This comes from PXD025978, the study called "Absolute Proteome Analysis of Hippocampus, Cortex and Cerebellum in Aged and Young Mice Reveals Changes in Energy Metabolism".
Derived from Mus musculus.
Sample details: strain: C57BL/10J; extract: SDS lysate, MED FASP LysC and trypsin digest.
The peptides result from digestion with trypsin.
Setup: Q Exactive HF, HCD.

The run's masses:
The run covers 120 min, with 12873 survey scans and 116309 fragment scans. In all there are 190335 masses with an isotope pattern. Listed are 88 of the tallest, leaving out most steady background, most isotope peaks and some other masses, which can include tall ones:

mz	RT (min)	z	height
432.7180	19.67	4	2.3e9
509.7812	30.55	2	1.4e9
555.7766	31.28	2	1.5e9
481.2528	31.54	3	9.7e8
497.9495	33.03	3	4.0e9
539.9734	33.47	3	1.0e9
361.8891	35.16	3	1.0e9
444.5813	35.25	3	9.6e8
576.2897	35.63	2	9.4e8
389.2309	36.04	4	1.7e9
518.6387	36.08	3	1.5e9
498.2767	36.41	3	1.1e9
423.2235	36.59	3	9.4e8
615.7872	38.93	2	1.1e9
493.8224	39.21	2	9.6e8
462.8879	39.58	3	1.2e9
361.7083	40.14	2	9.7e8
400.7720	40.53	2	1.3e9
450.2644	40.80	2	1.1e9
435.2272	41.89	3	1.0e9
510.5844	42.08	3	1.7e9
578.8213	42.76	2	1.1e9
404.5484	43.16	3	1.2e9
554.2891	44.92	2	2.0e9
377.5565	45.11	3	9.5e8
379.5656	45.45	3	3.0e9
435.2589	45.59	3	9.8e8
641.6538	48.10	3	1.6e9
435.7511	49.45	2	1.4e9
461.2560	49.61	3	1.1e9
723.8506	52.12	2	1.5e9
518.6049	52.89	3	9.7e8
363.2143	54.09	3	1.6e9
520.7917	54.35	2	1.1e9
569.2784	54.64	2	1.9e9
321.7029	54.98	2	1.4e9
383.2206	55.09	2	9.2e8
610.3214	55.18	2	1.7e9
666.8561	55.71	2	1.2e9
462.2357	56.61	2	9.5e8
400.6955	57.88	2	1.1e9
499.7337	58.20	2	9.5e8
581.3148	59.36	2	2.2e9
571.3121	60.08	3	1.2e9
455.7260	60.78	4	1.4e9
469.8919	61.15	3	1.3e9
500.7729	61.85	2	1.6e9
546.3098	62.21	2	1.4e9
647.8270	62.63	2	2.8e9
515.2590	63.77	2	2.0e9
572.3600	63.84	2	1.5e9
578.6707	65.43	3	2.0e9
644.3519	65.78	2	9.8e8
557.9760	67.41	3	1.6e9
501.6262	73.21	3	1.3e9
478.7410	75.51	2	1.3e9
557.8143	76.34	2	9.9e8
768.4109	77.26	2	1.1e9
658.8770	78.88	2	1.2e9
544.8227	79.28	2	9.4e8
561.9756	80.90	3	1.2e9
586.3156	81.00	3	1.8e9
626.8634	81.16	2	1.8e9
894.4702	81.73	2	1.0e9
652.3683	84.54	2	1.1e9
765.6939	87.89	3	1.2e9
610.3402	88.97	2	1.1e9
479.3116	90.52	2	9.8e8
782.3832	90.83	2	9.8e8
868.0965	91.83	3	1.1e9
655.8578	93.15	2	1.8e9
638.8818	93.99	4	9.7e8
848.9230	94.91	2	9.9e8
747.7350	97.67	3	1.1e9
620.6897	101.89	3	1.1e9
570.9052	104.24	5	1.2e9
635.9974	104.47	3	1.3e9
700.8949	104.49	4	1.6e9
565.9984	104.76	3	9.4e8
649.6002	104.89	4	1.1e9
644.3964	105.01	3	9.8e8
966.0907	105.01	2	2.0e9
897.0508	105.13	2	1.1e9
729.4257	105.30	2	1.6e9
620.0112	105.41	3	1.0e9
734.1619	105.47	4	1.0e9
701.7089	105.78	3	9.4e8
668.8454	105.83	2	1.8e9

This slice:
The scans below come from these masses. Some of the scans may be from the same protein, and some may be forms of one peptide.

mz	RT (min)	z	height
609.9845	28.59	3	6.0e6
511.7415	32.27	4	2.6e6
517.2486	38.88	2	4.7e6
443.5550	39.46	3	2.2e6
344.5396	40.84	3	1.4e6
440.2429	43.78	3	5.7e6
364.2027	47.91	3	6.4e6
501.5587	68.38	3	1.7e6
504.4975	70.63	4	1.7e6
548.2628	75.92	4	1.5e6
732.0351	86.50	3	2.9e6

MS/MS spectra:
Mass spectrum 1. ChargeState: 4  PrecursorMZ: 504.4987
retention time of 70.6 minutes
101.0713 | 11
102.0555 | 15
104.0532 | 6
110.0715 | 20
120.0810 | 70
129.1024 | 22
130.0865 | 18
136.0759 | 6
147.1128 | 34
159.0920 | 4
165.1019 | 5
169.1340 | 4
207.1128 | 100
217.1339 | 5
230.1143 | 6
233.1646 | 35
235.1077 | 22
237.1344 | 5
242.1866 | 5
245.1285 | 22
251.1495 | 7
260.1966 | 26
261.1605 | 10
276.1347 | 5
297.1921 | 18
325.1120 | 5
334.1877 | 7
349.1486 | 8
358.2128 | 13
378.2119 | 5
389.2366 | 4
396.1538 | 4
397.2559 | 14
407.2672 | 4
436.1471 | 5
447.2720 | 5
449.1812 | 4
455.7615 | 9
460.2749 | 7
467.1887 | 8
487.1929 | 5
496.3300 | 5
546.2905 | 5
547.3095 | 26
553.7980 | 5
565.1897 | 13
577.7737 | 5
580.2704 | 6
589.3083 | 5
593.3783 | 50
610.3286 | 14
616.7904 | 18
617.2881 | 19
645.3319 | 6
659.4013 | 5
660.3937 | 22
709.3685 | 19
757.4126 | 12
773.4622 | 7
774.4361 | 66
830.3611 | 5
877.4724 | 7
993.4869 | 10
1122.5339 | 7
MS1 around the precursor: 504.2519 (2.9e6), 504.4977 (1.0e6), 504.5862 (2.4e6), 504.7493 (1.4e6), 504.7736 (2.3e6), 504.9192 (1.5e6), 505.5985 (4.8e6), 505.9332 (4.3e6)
Possible sequences: {"EHEALEEATQSMWARVK": 0.99}
From: Nesprin-1 (Syne1, Q6ZWR6)
Assigned peaks: 101.0713: imm. Q, 102.0555: a1, 104.0532: imm. M, 110.0715: imm. H, 129.1024: y1-H2O, 130.0865: y1-NH3, 147.1128: y1, 159.0920: imm. W, 396.1538: b3, 449.1812: b4-H2O, 467.1887: b4, 553.7980: y9^2, 580.2704: b5, 589.3083: y10^2, 659.4013: y5, 877.4724: y7

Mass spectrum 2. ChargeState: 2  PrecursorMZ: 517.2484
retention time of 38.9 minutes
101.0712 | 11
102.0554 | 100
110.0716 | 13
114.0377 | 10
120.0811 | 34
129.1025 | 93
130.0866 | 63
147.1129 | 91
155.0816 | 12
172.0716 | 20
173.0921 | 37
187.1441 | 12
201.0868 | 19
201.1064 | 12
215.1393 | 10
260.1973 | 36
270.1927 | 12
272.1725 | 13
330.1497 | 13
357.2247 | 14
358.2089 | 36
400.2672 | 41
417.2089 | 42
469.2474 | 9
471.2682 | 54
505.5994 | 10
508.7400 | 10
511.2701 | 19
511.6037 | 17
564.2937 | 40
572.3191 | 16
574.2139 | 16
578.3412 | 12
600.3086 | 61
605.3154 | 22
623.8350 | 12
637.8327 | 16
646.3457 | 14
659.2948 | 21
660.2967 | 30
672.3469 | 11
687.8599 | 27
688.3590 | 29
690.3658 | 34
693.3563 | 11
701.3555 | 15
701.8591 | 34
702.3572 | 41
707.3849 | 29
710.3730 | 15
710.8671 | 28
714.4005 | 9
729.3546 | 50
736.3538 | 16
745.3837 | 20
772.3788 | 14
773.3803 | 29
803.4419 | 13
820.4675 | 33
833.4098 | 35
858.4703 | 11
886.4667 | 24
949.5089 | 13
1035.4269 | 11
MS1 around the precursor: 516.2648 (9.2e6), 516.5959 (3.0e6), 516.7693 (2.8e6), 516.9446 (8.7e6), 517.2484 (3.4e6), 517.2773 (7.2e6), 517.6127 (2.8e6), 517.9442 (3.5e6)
Possible sequences: {"AEPMTEDLK": 0.98}
From: Nesprin-1 (Syne1, Q6ZWR6)
Assigned peaks: 102.0554: imm. E, 129.1025: y1-H2O, 130.0866: y1-NH3, 147.1129: y1, 173.0921: a2, 201.0868: b2, 260.1973: y2, 330.1497: internal PMT, 417.2089: y7^2, 508.7400: precursor-NH3^2, 605.3154: y5, 736.3538: y6, 833.4098: y7

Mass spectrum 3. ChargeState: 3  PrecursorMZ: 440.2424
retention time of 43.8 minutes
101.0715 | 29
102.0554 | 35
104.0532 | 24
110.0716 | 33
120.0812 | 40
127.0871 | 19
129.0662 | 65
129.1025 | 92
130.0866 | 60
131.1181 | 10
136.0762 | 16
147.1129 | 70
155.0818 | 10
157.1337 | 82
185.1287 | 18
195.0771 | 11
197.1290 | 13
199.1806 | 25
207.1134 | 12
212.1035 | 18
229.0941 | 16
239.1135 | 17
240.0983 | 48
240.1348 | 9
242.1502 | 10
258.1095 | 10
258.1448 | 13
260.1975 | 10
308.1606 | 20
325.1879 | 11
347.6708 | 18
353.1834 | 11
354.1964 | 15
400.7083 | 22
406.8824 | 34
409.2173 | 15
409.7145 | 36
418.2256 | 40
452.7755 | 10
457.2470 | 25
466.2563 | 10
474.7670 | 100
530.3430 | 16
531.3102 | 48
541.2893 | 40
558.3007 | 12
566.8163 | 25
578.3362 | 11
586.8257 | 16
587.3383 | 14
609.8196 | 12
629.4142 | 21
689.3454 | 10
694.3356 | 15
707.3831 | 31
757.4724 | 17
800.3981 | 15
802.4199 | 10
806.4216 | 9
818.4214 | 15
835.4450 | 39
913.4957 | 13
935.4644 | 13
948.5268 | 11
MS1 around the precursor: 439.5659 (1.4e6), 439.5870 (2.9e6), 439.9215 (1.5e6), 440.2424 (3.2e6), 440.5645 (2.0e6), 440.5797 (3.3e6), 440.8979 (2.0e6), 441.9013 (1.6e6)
Possible sequences: {"EQILQERFQK": 0.99}
From: Nesprin-1 (Syne1, Q6ZWR6)
Assigned peaks: 101.0715: imm. Q, 102.0554: a1, 120.0812: imm. F, 129.1025: y1-H2O, 130.0866: y1-NH3, 147.1129: y1, 240.0983: b2-H2O, 242.1502: internal QI, 258.1095: b2, 258.1448: y2-NH3, 353.1834: b3-H2O, 354.1964: y5^2, 409.2173: y6-H2O^2, 409.7145: y6-NH3^2, 418.2256: y6^2, 466.2563: y7-NH3^2, 474.7670: y7^2, 531.3102: y8^2, 578.3362: y4, 586.8257: y9-NH3^2, 707.3831: y5, 818.4214: y6-NH3, 835.4450: y6, 948.5268: y7

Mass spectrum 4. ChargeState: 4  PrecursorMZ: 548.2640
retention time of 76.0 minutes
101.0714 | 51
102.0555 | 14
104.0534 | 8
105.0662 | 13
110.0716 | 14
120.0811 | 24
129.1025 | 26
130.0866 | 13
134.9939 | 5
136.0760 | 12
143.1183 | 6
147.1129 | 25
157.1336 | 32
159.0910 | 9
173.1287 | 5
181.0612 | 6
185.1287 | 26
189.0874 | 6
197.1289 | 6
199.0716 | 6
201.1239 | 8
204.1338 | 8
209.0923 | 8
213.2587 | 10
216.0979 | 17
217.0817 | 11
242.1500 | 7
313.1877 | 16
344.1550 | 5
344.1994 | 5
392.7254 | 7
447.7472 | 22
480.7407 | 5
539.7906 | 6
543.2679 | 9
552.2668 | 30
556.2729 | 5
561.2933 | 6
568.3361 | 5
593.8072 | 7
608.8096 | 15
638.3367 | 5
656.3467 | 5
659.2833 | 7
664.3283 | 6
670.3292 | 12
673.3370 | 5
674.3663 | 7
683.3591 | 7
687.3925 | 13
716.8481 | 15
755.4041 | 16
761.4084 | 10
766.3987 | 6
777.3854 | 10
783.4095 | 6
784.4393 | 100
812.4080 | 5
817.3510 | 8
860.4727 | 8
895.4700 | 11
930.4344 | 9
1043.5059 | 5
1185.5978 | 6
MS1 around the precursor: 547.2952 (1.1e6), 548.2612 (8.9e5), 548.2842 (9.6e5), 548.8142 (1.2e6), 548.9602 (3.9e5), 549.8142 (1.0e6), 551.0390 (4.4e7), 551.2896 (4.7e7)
Possible sequences: {"QALQDCVSELGSFEDQHRK": 0.99}
From: Nesprin-1 (Syne1, Q6ZWR6)
Assigned peaks: 101.0714: a1, 102.0555: imm. E, 110.0716: imm. H, 120.0811: imm. F, 129.1025: y1-H2O, 130.0866: y1-NH3, 147.1129: y1, 313.1877: b3, 543.2679: y9-H2O^2, 552.2668: y9^2, 556.2729: b5, 568.3361: y4, 608.8096: y10^2, 659.2833: b6, 664.3283: y11-H2O^2, 673.3370: y11^2, 683.3591: y5, 716.8481: y12^2, 812.4080: y6, 930.4344: y16-H2O^2

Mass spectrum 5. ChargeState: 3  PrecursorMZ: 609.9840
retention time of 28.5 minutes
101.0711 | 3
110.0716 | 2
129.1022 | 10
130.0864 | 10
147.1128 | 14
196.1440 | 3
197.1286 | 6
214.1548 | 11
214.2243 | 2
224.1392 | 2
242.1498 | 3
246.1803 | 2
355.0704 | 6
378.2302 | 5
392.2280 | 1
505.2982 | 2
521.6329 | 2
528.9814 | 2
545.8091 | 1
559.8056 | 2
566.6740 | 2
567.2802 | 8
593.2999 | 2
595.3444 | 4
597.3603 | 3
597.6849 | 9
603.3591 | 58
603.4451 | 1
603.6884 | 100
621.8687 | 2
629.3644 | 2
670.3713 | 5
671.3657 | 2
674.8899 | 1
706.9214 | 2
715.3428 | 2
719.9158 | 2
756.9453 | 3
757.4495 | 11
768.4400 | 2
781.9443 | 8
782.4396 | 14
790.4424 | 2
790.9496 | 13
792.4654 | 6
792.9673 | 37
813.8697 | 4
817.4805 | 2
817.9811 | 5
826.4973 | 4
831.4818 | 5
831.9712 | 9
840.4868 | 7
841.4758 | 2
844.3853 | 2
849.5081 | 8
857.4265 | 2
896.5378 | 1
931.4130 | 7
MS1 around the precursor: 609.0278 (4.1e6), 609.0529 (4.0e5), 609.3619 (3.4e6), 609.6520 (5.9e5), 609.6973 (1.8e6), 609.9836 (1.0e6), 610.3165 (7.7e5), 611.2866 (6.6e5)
Possible sequences: {"LSQRGQLLSEESHSAGK via the M+1 peak": 0.90}
From: Nesprin-1 (Syne1, Q6ZWR6)
Assigned peaks: 101.0711: imm. Q, 110.0716: imm. H, 129.1022: y1-H2O, 130.0864: y1-NH3, 147.1128: y1, 392.2280: b7^2, 670.3713: b6, 715.3428: y7, 844.3853: y8, 857.4265: y16^2, 896.5378: b8, 931.4130: y9

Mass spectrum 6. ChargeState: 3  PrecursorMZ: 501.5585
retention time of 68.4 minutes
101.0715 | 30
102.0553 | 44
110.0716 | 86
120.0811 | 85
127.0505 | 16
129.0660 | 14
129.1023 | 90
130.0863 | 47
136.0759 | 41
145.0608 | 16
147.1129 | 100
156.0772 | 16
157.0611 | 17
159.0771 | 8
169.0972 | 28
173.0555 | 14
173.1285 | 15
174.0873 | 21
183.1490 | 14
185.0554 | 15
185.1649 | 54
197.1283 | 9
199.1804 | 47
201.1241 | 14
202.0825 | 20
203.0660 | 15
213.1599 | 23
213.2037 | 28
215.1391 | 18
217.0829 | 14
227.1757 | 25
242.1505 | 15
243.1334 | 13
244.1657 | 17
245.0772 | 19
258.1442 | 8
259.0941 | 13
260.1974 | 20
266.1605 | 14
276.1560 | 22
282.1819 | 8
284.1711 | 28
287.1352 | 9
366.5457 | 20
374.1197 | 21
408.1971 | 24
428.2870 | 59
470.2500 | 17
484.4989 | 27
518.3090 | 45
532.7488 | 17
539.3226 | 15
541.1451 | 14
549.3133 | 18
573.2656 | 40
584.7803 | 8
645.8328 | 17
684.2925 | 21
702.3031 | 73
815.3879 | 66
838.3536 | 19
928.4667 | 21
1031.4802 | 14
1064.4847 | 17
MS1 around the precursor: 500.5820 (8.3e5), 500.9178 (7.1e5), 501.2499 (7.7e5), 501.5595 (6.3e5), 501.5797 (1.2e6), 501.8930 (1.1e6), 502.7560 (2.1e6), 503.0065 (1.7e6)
Possible sequences: {"NSDEEILECWHK": 0.99}
From: Nesprin-1 (Syne1, Q6ZWR6)
Assigned peaks: 102.0553: imm. E, 110.0716: imm. H, 129.1023: y1-H2O, 130.0863: y1-NH3, 147.1129: y1, 174.0873: a2, 185.0554: b2-NH3, 202.0825: b2, 266.1605: y2-H2O, 284.1711: y2, 287.1352: y4^2, 374.1197: internal DEE, 408.1971: y6^2, 470.2500: y3, 573.2656: y4, 584.7803: y9-H2O^2, 684.2925: y5-H2O, 702.3031: y5, 815.3879: y6, 928.4667: y7

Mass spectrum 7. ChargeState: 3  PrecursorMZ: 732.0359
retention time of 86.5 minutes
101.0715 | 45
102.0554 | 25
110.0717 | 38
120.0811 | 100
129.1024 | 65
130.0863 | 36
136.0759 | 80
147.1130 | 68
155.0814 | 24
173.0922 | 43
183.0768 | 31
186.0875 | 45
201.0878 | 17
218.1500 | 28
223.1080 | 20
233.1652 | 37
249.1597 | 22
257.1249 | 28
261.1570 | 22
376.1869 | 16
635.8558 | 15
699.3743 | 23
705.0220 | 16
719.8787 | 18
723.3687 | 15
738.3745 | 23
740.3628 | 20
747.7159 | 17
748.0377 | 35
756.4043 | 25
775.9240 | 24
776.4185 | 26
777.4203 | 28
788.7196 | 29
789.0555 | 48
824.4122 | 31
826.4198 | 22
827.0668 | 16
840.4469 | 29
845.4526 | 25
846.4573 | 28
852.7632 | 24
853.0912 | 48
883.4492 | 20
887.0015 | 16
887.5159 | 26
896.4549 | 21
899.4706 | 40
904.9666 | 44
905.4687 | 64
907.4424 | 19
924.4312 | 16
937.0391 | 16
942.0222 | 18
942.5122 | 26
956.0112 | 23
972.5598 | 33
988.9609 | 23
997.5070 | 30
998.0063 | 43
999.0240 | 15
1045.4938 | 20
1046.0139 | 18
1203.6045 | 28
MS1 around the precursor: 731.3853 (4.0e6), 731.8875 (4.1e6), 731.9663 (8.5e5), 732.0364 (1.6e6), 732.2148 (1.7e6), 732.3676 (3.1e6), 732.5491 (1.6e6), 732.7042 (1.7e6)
Possible sequences: {"EAGQEELRTQFQDIMTVAK": 0.90}
From: Nesprin-1 (Syne1, Q6ZWR6)
Assigned peaks: 101.0715: imm. Q, 102.0554: a1, 120.0811: imm. F, 129.1024: y1-H2O, 130.0863: y1-NH3, 147.1130: y1, 173.0922: a2, 183.0768: b2-H2O, 201.0878: b2, 218.1500: y2, 257.1249: internal AGQ, 775.9240: y13^2, 776.4185: y13^2 iso1, 777.4203: y7, 840.4469: y14^2, 896.4549: y15-NH3^2, 904.9666: y15^2, 905.4687: y15^2 iso1, 997.5070: y17^2, 998.0063: y17^2 iso1

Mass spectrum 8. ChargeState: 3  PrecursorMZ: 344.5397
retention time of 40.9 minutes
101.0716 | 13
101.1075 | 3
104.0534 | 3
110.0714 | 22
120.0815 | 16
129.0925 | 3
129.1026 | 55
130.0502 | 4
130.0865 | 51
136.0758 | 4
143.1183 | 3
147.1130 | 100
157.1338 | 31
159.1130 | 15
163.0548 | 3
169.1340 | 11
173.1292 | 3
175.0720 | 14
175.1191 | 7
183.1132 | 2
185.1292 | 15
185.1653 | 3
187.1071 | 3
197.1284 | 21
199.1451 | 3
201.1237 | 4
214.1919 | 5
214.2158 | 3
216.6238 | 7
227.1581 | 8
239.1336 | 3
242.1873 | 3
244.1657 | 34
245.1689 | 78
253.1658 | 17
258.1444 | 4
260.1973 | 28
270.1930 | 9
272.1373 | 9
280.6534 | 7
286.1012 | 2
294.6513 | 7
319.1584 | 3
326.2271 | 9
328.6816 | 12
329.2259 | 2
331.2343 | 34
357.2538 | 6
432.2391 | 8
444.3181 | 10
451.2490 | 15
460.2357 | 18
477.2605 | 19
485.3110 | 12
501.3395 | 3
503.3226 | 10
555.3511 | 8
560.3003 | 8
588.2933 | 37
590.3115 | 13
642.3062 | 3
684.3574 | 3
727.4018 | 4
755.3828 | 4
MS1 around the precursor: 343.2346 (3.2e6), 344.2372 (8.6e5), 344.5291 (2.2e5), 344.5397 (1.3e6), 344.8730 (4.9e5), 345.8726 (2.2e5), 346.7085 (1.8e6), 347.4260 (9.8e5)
Possible sequences: {"LRSCQLALK": 0.99}
From: Nesprin-1 (Syne1, Q6ZWR6)
Assigned peaks: 101.0716: imm. Q, 101.1075: imm. K, 129.1026: y1-H2O, 130.0865: y1-NH3, 147.1130: y1, 242.1873: y2-H2O, 253.1658: b2-NH3, 260.1973: y2, 270.1930: b2, 294.6513: b5^2, 331.2343: y3, 432.2391: a4, 444.3181: y4, 451.2490: y8-NH3^2, 460.2357: b4, 555.3511: y5-NH3, 560.3003: a5, 588.2933: b5, 684.3574: b6-NH3, 755.3828: b7-NH3

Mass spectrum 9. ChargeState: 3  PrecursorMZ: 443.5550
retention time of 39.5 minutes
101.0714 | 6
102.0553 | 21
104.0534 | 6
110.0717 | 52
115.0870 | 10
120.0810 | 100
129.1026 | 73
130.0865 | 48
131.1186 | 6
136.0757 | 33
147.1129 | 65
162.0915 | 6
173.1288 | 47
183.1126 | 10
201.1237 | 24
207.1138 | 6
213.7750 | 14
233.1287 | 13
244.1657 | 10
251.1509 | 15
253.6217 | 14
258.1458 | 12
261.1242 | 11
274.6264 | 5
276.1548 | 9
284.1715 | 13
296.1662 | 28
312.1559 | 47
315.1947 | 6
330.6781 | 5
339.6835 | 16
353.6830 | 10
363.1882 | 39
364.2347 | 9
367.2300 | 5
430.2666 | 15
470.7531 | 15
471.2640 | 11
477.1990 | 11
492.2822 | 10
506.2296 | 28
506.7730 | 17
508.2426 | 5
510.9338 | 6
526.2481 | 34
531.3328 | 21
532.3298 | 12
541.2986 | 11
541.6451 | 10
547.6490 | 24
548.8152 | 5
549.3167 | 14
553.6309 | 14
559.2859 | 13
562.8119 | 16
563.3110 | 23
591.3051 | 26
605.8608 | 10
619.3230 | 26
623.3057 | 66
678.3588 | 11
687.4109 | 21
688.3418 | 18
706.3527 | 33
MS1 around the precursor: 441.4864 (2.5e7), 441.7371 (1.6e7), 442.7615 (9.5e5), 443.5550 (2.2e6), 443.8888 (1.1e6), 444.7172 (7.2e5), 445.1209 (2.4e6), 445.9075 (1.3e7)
Possible sequences: {"FSRDLSPYSEK": 0.99}
From: Nesprin-1 (Syne1, Q6ZWR6)
Assigned peaks: 102.0553: imm. E, 120.0810: imm. F, 129.1026: y1-H2O, 130.0865: y1-NH3, 136.0757: imm. Y, 147.1129: y1, 173.1288: internal LS-CO, 183.1126: internal LS-H2O, 201.1237: internal LS, 207.1138: a2, 233.1287: internal PY-CO, 253.6217: b4^2, 258.1458: y2-H2O, 261.1242: internal PY, 276.1548: y2, 312.1559: y5^2, 353.6830: b6^2, 363.1882: y3, 477.1990: internal PYSE, 506.2296: b4, 508.2426: y4-H2O, 526.2481: y4, 591.3051: y10^2, 619.3230: b5, 623.3057: y5, 678.3588: a6, 688.3418: b6-H2O, 706.3527: b6

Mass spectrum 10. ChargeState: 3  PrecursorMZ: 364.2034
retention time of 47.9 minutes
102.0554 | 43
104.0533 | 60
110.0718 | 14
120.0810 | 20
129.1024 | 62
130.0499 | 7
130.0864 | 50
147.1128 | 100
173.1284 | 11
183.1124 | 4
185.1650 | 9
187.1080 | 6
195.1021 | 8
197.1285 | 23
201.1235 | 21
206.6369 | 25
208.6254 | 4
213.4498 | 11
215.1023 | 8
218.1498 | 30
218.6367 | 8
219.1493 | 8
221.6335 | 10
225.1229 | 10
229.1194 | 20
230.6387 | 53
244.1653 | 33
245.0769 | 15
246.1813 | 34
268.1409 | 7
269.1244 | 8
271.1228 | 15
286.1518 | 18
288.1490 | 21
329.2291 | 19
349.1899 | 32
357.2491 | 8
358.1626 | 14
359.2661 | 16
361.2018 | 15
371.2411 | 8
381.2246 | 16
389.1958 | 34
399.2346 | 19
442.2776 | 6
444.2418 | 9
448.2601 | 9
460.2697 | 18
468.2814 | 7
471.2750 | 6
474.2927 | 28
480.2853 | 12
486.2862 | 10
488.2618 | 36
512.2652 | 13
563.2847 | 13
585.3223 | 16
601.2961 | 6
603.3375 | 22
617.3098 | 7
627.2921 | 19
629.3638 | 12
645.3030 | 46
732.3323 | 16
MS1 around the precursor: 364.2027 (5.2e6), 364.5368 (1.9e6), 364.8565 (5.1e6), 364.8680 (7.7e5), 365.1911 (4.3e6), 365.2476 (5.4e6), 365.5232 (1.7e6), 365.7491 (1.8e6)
Possible sequences: {"MRTVEDLVK": 0.99}
From: Nesprin-1 (Syne1, Q6ZWR6)
Assigned peaks: 102.0554: imm. E, 104.0533: imm. M, 129.1024: y1-H2O, 130.0864: y1-NH3, 147.1128: y1, 173.1284: internal TV-CO, 183.1124: internal TV-H2O, 195.1021: b3^2, 201.1235: internal TV, 229.1194: internal VE, 245.0769: internal ED, 246.1813: y2, 271.1228: b2-NH3, 288.1490: b2, 358.1626: b6-NH3^2, 359.2661: y3, 361.2018: a3, 389.1958: b3, 460.2697: a4, 471.2750: y8-H2O^2, 474.2927: y4, 480.2853: y8^2, 488.2618: b4, 585.3223: y5-H2O, 603.3375: y5, 617.3098: b5, 732.3323: b6
Probable co-eluting peptide: ERLMDVMAK, 3+, precursor 364.86. Ions: 218.1498: y2, 286.1518: b2, 349.1899: y3, 399.2346: b3, 448.2601: y4, 563.2847: y5, 645.3030: b5

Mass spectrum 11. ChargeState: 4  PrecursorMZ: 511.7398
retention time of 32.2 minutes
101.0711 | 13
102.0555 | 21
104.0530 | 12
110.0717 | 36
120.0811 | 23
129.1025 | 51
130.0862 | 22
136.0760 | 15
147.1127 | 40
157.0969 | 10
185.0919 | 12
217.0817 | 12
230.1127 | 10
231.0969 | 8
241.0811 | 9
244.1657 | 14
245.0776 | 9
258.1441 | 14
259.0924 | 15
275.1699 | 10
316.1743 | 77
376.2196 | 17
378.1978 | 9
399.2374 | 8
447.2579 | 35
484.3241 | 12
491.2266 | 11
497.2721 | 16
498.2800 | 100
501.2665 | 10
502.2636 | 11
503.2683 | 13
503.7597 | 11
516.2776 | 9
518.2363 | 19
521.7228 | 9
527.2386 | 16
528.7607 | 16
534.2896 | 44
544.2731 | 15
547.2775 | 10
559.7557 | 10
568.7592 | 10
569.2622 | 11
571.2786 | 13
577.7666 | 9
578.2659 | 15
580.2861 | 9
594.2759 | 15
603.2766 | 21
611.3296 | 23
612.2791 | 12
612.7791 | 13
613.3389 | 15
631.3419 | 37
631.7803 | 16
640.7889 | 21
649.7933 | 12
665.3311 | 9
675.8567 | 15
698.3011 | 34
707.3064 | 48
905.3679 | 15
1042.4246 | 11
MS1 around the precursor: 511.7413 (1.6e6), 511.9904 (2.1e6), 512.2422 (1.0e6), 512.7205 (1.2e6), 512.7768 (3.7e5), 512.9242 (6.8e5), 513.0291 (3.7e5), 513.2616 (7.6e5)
Possible sequences: {"EELHRWSDTSGDPSATQK": 0.99}
From: Nesprin-1 (Syne1, Q6ZWR6)
Assigned peaks: 101.0711: imm. Q, 102.0555: a1, 110.0717: imm. H, 129.1025: y1-H2O, 130.0862: y1-NH3, 147.1127: y1, 157.0969: internal PS-CO, 185.0919: internal PS, 217.0817: internal DT, 230.1127: internal TQ, 231.0969: a2, 241.0811: b2-H2O, 258.1441: y2-NH3, 259.0924: b2, 275.1699: y2, 316.1743: y6^2, 376.2196: y3, 447.2579: y4, 491.2266: b4-H2O, 516.2776: y5-H2O, 518.2363: b8-H2O^2, 527.2386: b8^2, 534.2896: y5, 568.7592: b9-H2O^2, 569.2622: b9-H2O^2 iso1, 577.7666: b9^2, 612.2791: b10-H2O^2, 612.7791: b10-H2O^2 iso1, 631.3419: y6, 640.7889: b11-H2O^2, 649.7933: b11^2, 665.3311: b5, 698.3011: b12-H2O^2, 707.3064: b12^2

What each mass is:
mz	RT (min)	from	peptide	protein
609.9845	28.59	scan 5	LSQRGQLLSEESHSAGK via the M+1 peak	Syne1
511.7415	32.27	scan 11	EELHRWSDTSGDPSATQK	Syne1
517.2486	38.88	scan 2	AEPMTEDLK	Syne1
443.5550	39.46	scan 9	FSRDLSPYSEK	Syne1
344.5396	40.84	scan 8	LRSCQLALK	Syne1
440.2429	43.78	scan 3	EQILQERFQK	Syne1
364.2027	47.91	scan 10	MRTVEDLVK	Syne1
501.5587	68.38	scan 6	NSDEEILECWHK	Syne1
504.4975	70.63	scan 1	EHEALEEATQSMWARVK	Syne1
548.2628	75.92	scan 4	QALQDCVSELGSFEDQHRK	Syne1
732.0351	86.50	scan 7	EAGQEELRTQFQDIMTVAK	Syne1

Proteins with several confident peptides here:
- Scans 1, 2, 3, 4, 5, 6, 7, 8, 9, 10 and 11: 11 peptides of Nesprin-1 (Syne1, Q6ZWR6). These scans cover residues 2506-2524, 2575-2591, 2614-2639, 2809-2827, 2830-2838, 2859-2876, 2988-2999, 3010-3018, 3027-3037 and 3060-3069 of its 8799 residues.